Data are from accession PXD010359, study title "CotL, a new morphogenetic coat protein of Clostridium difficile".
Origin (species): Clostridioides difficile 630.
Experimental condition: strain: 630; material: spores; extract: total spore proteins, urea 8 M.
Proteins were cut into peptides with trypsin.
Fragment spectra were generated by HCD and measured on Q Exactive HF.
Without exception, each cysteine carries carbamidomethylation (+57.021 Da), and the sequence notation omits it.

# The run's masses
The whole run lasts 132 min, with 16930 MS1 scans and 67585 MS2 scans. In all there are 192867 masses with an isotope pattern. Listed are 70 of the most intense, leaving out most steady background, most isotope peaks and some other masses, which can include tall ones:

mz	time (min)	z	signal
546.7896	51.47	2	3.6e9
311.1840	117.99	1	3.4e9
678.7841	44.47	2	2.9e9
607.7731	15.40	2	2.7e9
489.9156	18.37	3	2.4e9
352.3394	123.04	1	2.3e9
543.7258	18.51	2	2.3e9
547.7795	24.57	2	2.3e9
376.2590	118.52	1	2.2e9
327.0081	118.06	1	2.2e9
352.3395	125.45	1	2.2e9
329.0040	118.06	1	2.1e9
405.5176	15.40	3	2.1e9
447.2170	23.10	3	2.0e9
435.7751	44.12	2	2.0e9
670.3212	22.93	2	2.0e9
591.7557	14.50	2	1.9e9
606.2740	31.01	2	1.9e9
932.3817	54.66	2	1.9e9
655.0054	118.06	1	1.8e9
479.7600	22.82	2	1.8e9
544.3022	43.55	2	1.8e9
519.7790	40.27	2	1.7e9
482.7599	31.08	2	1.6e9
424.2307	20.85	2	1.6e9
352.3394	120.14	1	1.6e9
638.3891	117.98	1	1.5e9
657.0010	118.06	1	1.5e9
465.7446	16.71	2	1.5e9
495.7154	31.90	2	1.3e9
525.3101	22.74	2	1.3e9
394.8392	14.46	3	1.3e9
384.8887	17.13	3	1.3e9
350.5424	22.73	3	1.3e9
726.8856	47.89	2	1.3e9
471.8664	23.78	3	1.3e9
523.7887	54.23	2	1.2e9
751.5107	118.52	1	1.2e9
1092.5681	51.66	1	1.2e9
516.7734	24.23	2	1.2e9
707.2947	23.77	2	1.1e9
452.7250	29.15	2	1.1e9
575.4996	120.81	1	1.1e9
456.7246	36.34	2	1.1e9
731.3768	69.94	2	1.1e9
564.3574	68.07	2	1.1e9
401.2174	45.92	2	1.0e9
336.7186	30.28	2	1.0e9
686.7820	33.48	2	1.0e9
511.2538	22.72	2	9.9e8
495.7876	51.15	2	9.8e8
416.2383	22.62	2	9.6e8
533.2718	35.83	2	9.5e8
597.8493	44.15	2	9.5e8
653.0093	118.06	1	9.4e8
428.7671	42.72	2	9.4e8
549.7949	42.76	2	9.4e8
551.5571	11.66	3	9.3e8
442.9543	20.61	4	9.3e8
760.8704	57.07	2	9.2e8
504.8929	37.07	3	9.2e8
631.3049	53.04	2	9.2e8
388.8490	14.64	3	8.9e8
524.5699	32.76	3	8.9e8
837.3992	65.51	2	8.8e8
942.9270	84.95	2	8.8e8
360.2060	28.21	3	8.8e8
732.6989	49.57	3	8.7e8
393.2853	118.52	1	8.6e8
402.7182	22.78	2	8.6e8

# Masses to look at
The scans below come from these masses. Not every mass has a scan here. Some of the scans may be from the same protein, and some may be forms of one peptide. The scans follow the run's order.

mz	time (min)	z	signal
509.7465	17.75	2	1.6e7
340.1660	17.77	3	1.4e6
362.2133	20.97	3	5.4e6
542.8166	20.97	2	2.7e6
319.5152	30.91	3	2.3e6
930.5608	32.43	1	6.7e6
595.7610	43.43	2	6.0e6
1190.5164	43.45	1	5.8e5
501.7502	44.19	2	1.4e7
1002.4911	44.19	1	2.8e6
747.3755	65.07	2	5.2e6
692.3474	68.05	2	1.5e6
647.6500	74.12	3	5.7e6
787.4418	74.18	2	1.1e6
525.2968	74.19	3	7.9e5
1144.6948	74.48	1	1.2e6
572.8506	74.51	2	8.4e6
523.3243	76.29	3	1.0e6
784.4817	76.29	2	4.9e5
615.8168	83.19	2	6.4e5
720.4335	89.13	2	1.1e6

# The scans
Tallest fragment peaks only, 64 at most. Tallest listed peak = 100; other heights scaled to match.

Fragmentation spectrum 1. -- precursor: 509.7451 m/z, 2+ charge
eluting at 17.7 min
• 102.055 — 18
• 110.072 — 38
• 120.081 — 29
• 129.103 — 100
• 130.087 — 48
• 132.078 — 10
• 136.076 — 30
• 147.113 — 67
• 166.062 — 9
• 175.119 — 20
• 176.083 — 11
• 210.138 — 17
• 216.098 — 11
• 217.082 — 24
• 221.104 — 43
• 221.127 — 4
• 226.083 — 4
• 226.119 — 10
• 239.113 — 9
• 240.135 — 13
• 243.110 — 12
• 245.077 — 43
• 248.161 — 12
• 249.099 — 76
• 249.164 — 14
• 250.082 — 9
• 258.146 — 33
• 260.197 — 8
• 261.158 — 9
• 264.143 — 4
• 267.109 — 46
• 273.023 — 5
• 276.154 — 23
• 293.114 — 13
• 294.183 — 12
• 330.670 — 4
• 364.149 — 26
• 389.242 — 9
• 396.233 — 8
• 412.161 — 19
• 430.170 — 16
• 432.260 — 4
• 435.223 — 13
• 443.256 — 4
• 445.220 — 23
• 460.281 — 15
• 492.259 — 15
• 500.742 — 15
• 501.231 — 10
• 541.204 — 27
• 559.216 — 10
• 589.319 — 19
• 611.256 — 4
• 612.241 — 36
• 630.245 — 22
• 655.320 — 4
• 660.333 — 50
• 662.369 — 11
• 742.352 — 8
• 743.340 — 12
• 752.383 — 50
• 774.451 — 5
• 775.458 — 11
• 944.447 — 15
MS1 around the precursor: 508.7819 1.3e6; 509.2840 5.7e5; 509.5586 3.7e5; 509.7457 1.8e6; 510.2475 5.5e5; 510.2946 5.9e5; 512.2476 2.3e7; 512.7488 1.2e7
Likeliest peptide: EHYEAIEK
Estimated confidence: 0.99
Interpreted peaks: y1 (147.113) | y2 (276.154) | y3 (389.242) | y4 (460.281) | y5 (589.319) | y6 (752.383) | y7++ (445.220) | b2 (267.109) | b3 (430.170) | b4 (559.216) | b5 (630.245) | b6 (743.340) | y1-H2O (129.103) | y1-NH3 (130.087) | y2-H2O (258.146) | y4-NH3 (443.256) | b2-H2O (249.099) | b3-H2O (412.161) | b4-H2O (541.204) | b5-H2O (612.241) | a1 (102.055) | a2 (239.113) | prec-H2O++ (500.742) | prec-NH3++ (501.231) | YE internal (293.114) | YEA internal (364.149) | Imm-H (110.072) | Imm-Y (136.076)

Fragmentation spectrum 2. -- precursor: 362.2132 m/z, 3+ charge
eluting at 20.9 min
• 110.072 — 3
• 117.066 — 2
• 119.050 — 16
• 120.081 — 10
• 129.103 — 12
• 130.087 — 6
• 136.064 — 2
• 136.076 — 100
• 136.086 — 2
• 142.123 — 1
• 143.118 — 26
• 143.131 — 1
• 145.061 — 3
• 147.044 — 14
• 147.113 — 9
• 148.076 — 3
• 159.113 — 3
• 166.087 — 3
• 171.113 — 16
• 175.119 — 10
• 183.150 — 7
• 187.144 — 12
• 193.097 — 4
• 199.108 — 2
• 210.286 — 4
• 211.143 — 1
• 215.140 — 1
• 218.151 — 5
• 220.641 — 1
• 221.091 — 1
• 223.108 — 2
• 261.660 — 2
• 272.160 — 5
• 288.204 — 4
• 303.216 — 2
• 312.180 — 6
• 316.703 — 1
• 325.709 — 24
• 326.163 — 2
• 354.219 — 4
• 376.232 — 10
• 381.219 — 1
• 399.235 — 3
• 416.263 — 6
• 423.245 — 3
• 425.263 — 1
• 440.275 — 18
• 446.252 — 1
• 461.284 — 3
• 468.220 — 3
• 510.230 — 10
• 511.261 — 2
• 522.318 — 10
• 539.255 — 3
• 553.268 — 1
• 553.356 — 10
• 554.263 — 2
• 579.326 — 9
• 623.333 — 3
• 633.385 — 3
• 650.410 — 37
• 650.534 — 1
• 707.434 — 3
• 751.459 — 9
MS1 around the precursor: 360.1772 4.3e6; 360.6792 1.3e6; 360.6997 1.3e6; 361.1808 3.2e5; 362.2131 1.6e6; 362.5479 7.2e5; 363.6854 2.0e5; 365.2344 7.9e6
Likeliest peptide: YGITPIHRK
Estimated confidence: 0.99
Interpreted peaks: y1 (147.113) | y2 (303.216) | y3 (440.275) | y3++ (220.641) | y4 (553.356) | y5 (650.410) | y5++ (325.709) | y6 (751.459) | y6++ (376.232) | y8++ (461.284) | b2 (221.091) | y1-H2O (129.103) | y1-NH3 (130.087) | y3-NH3 (423.245) | y5-NH3 (633.385) | a2 (193.097) | GI-CO internal (143.118) | GI internal (171.113) | PI-CO internal (183.150) | IT-CO internal (187.144) | TP internal (199.108) | PI internal (211.143) | IT internal (215.140) | GIT internal (272.160) | Imm-H (110.072) | Imm-Y (136.076)

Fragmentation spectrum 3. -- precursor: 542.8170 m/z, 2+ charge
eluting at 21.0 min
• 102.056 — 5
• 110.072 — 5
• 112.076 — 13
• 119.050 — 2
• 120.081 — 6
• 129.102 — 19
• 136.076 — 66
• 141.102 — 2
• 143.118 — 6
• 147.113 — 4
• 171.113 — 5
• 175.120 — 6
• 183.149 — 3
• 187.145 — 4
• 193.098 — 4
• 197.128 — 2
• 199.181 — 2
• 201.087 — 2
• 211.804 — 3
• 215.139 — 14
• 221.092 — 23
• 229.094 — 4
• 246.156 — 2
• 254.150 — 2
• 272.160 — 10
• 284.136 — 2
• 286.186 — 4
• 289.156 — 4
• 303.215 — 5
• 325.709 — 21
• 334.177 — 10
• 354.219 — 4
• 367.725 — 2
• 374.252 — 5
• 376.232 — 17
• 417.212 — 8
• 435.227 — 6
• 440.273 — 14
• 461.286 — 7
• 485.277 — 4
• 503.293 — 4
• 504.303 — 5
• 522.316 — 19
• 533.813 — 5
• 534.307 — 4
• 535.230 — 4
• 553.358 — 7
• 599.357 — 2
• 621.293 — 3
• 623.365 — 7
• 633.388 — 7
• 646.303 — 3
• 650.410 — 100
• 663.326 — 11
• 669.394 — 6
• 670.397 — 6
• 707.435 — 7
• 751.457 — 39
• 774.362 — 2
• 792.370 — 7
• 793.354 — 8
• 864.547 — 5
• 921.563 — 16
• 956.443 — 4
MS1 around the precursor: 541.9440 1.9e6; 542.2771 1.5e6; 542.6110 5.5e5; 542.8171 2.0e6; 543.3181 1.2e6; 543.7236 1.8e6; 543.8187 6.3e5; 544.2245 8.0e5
Same neutral mass as scan 2, in a different charge state and at about the same time. Shared peaks include that scan's y2, y3, y4, y5, y5++, y6, y6++ and y8++.
Likeliest peptide: YGITPIHRK
Estimated confidence: 0.99
Interpreted peaks: y1 (147.113) | y2 (303.215) | y3 (440.273) | y4 (553.358) | y5 (650.410) | y5++ (325.709) | y6 (751.457) | y6++ (376.232) | y7 (864.547) | y8 (921.563) | y8++ (461.286) | b2 (221.092) | b3 (334.177) | b4 (435.227) | y1-H2O (129.102) | y2-NH3 (286.186) | y5-NH3 (633.388) | b4-H2O (417.212) | a2 (193.098) | prec-H2O++ (533.813) | prec-NH3++ (534.307) | GI-CO internal (143.118) | GI internal (171.113) | IT-CO internal (187.145) | IT-H2O internal (197.128) | IT internal (215.139) | GIT-H2O internal (254.150) | GIT internal (272.160) | PIHR internal (504.303) | Imm-H (110.072) | Imm-Y (136.076)

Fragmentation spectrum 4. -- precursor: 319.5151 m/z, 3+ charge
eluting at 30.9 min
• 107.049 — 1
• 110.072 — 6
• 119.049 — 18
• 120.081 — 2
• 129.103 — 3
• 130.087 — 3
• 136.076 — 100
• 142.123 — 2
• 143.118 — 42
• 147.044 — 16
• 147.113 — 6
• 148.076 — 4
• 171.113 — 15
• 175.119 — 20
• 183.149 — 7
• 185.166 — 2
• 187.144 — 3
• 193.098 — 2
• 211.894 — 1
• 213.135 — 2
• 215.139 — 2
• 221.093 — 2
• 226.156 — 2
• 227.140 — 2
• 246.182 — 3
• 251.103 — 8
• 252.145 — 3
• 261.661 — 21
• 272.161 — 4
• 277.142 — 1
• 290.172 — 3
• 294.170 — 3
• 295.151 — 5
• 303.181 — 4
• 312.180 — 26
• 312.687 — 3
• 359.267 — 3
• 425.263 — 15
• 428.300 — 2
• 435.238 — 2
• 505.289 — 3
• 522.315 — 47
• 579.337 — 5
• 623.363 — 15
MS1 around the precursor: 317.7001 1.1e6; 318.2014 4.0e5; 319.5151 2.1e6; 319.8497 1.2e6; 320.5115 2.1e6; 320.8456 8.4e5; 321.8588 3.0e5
Against scan 2, the neutral mass is about 128.09 Da lighter. The peaks in common include that scan's b2. Moved by the same mass, divided by the ion's charge: scan 2's y2 to 175.119 (y1 here), y3 to 312.180 (y2 here), y4 to 425.263 (y3 here), y5 to 522.315 (y4 here), y5++ to 261.661 (y4++ here).
Likeliest peptide: YGITPIHR
Estimated confidence: 0.99
Interpreted peaks: y1 (175.119) | y2 (312.180) | y3 (425.263) | y3++ (213.135) | y4 (522.315) | y4++ (261.661) | y5 (623.363) | b2 (221.093) | y2-H2O (294.170) | y2-NH3 (295.151) | y4-NH3 (505.289) | y5-H2O++ (303.181) | a2 (193.098) | GI-CO internal (143.118) | GI internal (171.113) | IT-CO internal (187.144) | IT internal (215.139) | GIT internal (272.161) | Imm-H (110.072) | Imm-Y (136.076)

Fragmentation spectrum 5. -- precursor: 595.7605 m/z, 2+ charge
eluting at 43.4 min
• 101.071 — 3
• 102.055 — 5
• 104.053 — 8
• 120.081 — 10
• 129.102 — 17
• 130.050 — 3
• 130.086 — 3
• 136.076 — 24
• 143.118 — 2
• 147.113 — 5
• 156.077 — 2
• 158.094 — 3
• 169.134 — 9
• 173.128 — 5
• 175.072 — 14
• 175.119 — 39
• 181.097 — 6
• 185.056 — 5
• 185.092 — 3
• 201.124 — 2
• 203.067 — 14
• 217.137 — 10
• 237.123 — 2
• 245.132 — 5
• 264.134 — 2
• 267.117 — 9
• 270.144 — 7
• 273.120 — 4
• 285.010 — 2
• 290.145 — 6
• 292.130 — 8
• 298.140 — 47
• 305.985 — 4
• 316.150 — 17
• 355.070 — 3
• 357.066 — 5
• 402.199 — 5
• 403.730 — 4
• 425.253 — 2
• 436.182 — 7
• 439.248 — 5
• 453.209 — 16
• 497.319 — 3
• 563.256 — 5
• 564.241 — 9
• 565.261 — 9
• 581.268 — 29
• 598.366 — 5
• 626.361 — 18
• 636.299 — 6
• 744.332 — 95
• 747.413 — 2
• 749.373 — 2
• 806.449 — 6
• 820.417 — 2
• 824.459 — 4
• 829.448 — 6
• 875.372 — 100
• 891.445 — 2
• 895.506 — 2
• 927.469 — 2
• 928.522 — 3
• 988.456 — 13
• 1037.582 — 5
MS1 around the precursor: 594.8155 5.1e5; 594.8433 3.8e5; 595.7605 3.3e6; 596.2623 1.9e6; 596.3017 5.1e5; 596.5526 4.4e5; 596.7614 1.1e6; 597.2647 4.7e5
Likeliest peptide: DSIMYQYDR
Estimated confidence: 0.99
Interpreted peaks: y1 (175.119) | y2 (290.145) | y3 (453.209) | y4 (581.268) | y5 (744.332) | y6 (875.372) | y7 (988.456) | b2 (203.067) | b3 (316.150) | y1-NH3 (158.094) | y2-NH3 (273.120) | y3-NH3 (436.182) | y4-H2O (563.256) | y4-NH3 (564.241) | b2-H2O (185.056) | b3-H2O (298.140) | a2 (175.072) | SI-CO internal (173.128) | SI internal (201.124) | IM-CO internal (217.137) | IM internal (245.132) | YQ-CO internal (264.134) | YQ internal (292.130) | Imm-Q (101.071) | Imm-M (104.053) | Imm-Y (136.076)

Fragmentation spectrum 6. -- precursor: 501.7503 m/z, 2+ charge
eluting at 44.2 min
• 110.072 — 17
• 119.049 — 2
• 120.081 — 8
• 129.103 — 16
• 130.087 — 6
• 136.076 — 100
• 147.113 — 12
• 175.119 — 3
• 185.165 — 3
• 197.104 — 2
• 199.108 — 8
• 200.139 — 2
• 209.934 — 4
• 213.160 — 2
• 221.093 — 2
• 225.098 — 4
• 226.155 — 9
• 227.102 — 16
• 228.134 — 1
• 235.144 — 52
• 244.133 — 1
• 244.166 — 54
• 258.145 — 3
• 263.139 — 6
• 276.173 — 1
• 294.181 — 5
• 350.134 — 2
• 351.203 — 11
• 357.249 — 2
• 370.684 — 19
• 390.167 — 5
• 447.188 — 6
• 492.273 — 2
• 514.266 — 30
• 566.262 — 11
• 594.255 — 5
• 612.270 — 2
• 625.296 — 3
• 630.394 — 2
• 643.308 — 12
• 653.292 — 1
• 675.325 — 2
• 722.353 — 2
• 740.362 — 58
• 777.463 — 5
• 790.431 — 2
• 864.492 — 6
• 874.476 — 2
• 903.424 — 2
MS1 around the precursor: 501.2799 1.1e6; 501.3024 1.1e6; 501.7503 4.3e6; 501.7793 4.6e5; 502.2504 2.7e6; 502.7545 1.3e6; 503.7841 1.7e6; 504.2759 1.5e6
Likeliest peptide: VYPEYGFK
Estimated confidence: 0.99
Interpreted peaks: y1 (147.113) | y2 (294.181) | y3 (351.203) | y4 (514.266) | y5 (643.308) | y6 (740.362) | y6++ (370.684) | y7 (903.424) | b2 (263.139) | y1-H2O (129.103) | y1-NH3 (130.087) | y2-H2O (276.173) | y5-H2O (625.296) | y6-H2O (722.353) | a2 (235.144) | PE-CO internal (199.108) | YG internal (221.093) | PE internal (227.102) | EYG internal (350.134) | YPE internal (390.167) | PEYG internal (447.188) | PEYGF internal (594.255) | Imm-F (120.081) | Imm-Y (136.076)

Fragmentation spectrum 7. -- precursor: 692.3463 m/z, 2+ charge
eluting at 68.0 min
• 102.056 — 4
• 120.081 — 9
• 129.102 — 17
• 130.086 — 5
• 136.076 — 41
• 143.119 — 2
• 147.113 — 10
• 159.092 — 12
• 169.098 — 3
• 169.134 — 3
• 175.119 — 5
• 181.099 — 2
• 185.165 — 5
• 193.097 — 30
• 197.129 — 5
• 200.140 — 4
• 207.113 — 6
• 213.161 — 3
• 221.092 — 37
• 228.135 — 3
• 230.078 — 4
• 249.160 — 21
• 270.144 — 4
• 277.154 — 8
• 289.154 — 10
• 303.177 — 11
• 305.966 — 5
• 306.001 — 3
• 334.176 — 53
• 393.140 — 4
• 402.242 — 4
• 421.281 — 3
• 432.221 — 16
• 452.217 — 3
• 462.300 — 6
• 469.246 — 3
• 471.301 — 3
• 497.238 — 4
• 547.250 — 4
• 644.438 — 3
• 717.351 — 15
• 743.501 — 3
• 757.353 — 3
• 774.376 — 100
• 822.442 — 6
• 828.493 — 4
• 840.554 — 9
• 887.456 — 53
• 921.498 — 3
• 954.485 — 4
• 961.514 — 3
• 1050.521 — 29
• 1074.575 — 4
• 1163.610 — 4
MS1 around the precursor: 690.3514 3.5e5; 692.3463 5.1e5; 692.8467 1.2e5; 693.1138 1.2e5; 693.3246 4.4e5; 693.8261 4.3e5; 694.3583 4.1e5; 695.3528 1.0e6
Likeliest peptide: GYLYIGGIDEAGR
Estimated confidence: 0.99
Interpreted peaks: y1 (175.119) | y3 (303.177) | y4 (432.221) | y5 (547.250) | y7 (717.351) | y8 (774.376) | y9 (887.456) | y10 (1050.521) | y11 (1163.610) | b2 (221.092) | b3 (334.176) | b4 (497.238) | y8-NH3 (757.353) | a2 (193.097) | a4 (469.246) | IGG internal (228.135) | YL-CO internal (249.160) | YL internal (277.154) | Imm-E (102.056) | Imm-Y (136.076)

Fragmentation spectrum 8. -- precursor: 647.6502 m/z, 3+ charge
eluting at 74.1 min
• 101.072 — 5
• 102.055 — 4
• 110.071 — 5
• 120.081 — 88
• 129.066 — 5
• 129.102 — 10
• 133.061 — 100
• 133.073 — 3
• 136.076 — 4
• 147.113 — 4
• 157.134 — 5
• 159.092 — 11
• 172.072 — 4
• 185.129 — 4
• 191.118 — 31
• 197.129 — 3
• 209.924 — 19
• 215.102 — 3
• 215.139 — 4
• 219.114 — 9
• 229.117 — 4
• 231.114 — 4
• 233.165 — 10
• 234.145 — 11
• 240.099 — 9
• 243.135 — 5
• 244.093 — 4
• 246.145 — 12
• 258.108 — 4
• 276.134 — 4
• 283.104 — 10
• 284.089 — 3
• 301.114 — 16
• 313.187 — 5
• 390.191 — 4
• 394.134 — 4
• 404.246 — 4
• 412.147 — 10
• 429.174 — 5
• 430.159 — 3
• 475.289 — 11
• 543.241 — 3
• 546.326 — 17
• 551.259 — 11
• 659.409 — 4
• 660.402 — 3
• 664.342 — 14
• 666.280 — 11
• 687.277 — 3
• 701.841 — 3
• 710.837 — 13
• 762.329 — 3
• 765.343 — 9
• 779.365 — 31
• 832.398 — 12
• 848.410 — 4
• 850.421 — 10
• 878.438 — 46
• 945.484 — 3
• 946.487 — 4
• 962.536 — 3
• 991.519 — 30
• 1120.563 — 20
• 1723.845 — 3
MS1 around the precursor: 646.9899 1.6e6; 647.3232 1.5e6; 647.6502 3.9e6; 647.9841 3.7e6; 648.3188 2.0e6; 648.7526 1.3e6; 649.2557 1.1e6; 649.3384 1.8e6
Likeliest peptide: unknown

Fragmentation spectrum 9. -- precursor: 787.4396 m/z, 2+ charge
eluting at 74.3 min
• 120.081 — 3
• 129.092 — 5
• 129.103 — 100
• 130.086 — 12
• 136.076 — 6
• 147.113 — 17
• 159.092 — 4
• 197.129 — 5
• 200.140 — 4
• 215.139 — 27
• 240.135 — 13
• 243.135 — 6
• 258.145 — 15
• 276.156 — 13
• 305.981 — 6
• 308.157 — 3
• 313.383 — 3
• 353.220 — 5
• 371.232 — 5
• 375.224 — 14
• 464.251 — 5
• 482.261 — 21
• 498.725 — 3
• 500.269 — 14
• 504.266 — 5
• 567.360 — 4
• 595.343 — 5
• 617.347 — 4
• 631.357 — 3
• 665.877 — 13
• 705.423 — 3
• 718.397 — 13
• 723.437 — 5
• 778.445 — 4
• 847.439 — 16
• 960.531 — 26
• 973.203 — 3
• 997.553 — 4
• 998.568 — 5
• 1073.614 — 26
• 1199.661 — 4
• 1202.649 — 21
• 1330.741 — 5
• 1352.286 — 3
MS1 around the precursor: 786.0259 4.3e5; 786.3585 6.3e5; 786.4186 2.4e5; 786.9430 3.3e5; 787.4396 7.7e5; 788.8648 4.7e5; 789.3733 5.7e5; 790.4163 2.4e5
Likeliest peptide: EIKEIIETLEVEK with an M+1 precursor
Estimated confidence: 0.99
Interpreted peaks: y1 (147.113) | y2 (276.156) | y3 (375.224) | y4 (504.266) | y5 (617.347) | y6 (718.397) | y7 (847.439) | y8 (960.531) | y9 (1073.614) | y10 (1202.649) | y11 (1330.741) | y11++ (665.877) | b2 (243.135) | b3 (371.232) | b4 (500.269) | y1-H2O (129.103) | y1-NH3 (130.086) | y2-H2O (258.145) | b3-H2O (353.220) | b4-H2O (482.261) | b5-H2O (595.343) | a2 (215.139)

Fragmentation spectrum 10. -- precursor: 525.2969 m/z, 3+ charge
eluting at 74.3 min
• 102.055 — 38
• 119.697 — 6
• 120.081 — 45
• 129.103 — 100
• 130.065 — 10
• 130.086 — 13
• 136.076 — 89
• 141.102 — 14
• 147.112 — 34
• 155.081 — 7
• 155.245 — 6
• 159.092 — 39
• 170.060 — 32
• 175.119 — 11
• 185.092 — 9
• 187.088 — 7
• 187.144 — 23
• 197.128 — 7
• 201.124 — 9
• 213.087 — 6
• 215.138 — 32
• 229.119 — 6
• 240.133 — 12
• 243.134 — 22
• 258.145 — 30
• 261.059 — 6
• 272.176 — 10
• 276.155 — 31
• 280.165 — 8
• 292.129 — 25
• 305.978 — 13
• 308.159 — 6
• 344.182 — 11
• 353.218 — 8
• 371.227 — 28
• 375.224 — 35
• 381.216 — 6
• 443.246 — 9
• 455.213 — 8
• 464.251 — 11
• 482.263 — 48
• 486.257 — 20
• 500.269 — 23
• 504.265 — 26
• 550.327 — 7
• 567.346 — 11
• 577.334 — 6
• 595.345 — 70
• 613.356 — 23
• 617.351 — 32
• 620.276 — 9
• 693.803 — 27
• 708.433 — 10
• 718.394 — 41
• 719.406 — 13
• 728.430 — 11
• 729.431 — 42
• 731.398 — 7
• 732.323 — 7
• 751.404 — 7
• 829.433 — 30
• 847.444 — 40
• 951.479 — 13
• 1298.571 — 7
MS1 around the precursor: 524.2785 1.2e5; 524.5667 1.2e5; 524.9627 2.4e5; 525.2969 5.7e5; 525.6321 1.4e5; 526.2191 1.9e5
Likeliest peptide: EIKEIIETLEVEK with an M+1 precursor
Estimated confidence: 0.99
Interpreted peaks: y1 (147.112) | y2 (276.155) | y3 (375.224) | y4 (504.265) | y5 (617.351) | y6 (718.394) | y7 (847.444) | b2 (243.134) | b3 (371.227) | b4 (500.269) | b5 (613.356) | y1-H2O (129.103) | y1-NH3 (130.086) | y2-H2O (258.145) | y4-H2O (486.257) | y7-H2O (829.433) | b3-H2O (353.218) | b4-H2O (482.263) | b5-H2O (595.345) | b6-H2O (708.433) | a1 (102.055) | a2 (215.138) | EV-CO internal (201.124) | EV internal (229.119) | IET internal (344.182)

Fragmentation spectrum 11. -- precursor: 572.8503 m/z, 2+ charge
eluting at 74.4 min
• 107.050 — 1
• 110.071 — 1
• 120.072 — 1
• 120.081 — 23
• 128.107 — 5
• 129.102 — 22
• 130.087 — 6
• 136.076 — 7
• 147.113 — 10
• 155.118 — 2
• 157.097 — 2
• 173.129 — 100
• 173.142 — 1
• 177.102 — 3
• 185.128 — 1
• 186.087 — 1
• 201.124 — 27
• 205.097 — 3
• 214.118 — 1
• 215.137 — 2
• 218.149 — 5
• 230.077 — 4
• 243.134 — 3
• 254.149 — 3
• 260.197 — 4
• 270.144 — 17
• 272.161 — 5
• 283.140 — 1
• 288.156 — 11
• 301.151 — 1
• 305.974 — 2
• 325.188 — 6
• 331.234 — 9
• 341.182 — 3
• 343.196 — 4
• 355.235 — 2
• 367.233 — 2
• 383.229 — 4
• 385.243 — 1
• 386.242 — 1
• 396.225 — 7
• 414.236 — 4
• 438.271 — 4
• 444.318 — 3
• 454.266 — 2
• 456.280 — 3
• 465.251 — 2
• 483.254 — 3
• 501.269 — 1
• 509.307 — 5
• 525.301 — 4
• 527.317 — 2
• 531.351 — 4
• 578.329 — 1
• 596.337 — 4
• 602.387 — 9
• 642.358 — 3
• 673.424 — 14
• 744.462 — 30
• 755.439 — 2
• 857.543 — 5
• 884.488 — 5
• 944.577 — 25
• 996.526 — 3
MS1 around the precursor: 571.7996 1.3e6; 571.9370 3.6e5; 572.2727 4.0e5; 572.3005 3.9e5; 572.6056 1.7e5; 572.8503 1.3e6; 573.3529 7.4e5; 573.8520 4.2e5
Likeliest peptide: SISIAAASILAK
Estimated confidence: 0.99
Interpreted peaks: y1 (147.113) | y2 (218.149) | y3 (331.234) | y4 (444.318) | y5 (531.351) | y6 (602.387) | y7 (673.424) | y8 (744.462) | y9 (857.543) | y10 (944.577) | b2 (201.124) | b3 (288.156) | y1-H2O (129.102) | y1-NH3 (130.087) | b3-H2O (270.144) | b4-H2O (383.229) | b5-H2O (454.266) | b6-H2O (525.301) | b7-H2O (596.337) | a2 (173.129) | IA internal (185.128) | AAA internal (214.118) | SIA-H2O internal (254.149) | SIA internal (272.161) | AAAS internal (301.151) | SIAA internal (343.196) | ISIA internal (385.243)

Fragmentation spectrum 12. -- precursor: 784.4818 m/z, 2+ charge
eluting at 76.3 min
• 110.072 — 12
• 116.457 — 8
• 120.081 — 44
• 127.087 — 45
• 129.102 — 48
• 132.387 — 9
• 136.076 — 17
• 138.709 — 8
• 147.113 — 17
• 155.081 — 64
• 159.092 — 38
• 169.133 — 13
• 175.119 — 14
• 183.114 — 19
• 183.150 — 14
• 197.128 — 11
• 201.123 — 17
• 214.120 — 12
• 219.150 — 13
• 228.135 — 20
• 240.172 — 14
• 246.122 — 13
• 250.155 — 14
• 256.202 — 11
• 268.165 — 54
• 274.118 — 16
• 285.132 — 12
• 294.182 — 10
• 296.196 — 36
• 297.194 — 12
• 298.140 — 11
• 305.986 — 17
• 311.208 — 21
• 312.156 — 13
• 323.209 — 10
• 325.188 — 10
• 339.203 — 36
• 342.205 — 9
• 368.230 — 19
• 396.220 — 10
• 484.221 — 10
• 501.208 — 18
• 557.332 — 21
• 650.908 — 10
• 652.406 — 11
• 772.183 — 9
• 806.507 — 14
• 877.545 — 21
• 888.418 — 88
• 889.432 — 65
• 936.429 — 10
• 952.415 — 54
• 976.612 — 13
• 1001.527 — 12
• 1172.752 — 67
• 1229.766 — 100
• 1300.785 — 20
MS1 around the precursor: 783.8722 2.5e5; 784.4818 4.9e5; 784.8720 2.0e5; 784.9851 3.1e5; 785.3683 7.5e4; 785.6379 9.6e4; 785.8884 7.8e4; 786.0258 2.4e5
Likeliest peptide: GPLAGPVVASVVVFKK
Estimated confidence: 0.99
Interpreted peaks: y1 (147.113) | y7 (806.507) | y8 (877.545) | y9 (976.612) | y11 (1172.752) | y12 (1229.766) | y13 (1300.785) | y13++ (650.908) | b2 (155.081) | b3 (268.165) | b4 (339.203) | b5 (396.220) | y1-H2O (129.102) | b3-H2O (250.155) | a2 (127.087) | a3 (240.172) | a4 (311.208) | a5 (368.230) | PV-CO internal (169.133) | PV internal (197.128) | PVV internal (296.196) | AGPV internal (325.188) | Imm-F (120.081)

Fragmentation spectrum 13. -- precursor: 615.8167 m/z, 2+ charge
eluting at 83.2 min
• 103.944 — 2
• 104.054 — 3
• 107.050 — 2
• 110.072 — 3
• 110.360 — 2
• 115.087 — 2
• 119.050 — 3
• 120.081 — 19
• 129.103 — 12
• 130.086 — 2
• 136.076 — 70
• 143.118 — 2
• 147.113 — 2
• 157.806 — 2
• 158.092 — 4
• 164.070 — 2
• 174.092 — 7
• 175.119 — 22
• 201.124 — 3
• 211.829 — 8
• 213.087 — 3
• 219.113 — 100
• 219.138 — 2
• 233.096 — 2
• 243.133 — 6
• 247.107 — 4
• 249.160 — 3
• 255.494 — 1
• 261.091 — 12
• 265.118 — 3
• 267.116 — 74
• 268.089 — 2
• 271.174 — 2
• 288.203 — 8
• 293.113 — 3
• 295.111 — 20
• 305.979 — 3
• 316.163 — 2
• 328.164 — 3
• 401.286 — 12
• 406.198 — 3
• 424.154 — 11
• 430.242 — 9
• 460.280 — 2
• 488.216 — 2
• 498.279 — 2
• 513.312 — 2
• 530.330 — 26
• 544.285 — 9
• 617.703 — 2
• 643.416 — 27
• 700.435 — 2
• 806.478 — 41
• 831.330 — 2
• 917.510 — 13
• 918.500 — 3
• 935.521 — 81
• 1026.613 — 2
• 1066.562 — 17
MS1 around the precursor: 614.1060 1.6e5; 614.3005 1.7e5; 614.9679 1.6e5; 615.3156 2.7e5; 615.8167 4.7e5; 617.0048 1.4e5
Likeliest peptide: YMEYIELLR with an M+1 precursor
Estimated confidence: 0.99
Interpreted peaks: y1 (175.119) | y2 (288.203) | y3 (401.286) | y4 (530.330) | y5 (643.416) | y6 (806.478) | y7 (935.521) | y8 (1066.562) | b2 (295.111) | b3 (424.154) | y1-NH3 (158.092) | y2-NH3 (271.174) | y7-H2O (917.510) | y7-NH3 (918.500) | a2 (267.116) | ME-CO internal (233.096) | IE internal (243.133) | ME internal (261.091) | EY-CO internal (265.118) | EY internal (293.113) | EYI internal (406.198) | Imm-M (104.054) | Imm-Y (136.076)

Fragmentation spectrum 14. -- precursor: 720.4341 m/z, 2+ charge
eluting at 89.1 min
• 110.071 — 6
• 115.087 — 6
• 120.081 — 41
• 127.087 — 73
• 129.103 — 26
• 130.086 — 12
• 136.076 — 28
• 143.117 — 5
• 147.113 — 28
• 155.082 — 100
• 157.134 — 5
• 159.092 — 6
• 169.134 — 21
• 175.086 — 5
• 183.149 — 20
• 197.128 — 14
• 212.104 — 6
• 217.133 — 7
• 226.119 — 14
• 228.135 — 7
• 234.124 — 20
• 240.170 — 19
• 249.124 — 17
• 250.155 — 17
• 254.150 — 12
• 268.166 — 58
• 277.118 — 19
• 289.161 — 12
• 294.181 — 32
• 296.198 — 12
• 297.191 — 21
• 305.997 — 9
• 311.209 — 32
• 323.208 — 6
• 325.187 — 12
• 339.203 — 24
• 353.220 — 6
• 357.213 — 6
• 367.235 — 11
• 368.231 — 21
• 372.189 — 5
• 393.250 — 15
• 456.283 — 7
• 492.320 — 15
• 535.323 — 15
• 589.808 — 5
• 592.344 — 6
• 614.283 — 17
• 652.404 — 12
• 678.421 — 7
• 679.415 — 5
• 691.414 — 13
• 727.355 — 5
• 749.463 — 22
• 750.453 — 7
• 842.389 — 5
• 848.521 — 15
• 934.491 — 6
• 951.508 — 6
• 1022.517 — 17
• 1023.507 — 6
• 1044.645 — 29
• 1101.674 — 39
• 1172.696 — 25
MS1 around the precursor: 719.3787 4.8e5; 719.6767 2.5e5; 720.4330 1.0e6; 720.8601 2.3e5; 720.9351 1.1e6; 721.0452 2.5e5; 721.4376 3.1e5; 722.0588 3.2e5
Relative to scan 12, this peptide measures about 128.10 Da lighter. The peaks in common include scan 12's b2, b3, b4 and y1. Shifted by that mass: scan 12's y7 to 678.421 (y6 here), y8 to 749.463 (y7 here), y9 to 848.521 (y8 here), y11 to 1044.645 (y10 here), y12 to 1101.674 (y11 here).
Likeliest peptide: GPLAGPVVASVVVFK
Estimated confidence: 0.99
Interpreted peaks: y1 (147.113) | y2 (294.181) | y3 (393.250) | y4 (492.320) | y6 (678.421) | y7 (749.463) | y8 (848.521) | y10 (1044.645) | y11 (1101.674) | y12 (1172.696) | b2 (155.082) | b3 (268.166) | b4 (339.203) | b7 (592.344) | b8 (691.414) | y1-H2O (129.103) | y1-NH3 (130.086) | b3-H2O (250.155) | a2 (127.087) | a3 (240.170) | a4 (311.209) | PV-CO internal (169.134) | PV internal (197.128) | AGP internal (226.119) | GPV internal (254.150) | PVV internal (296.198) | AGPV internal (325.187) | GPVV internal (353.220) | VVAS internal (357.213) | PVVA internal (367.235) | PLAGPV internal (535.323) | Imm-F (120.081)

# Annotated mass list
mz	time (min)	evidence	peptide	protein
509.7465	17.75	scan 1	EHYEAIEK	rnhB
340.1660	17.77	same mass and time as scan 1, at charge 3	EHYEAIEK	rnhB
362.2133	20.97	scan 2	YGITPIHRK	rnhB
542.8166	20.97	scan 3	YGITPIHRK	rnhB
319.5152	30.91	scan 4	YGITPIHR	rnhB
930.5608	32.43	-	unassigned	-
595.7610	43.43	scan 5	DSIMYQYDR	rnhB
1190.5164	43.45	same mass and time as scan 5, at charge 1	DSIMYQYDR	rnhB
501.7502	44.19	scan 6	VYPEYGFK	rnhB
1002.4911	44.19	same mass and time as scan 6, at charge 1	VYPEYGFK	rnhB
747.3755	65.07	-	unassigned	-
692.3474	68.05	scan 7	GYLYIGGIDEAGR	rnhB
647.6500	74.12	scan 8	unassigned	-
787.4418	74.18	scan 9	EIKEIIETLEVEK with an M+1 precursor	rnhB
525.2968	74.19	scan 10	EIKEIIETLEVEK with an M+1 precursor	rnhB
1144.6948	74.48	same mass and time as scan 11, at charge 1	SISIAAASILAK	rnhB
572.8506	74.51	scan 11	SISIAAASILAK	rnhB
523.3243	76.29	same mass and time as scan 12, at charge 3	GPLAGPVVASVVVFKK	rnhB
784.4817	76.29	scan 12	GPLAGPVVASVVVFKK	rnhB
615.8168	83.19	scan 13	YMEYIELLR with an M+1 precursor	rnhB
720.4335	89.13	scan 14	GPLAGPVVASVVVFK	rnhB

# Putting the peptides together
- Scans 1, 2, 3, 4, 5, 6, 7, 9, 10, 11, 12, 13 and 14: 11 peptides of Ribonuclease HII (rnhB, Q18BC9). These scans cover residues 8-29, 71-99, 192-203, 207-223 and 232-248 of its 255 residues.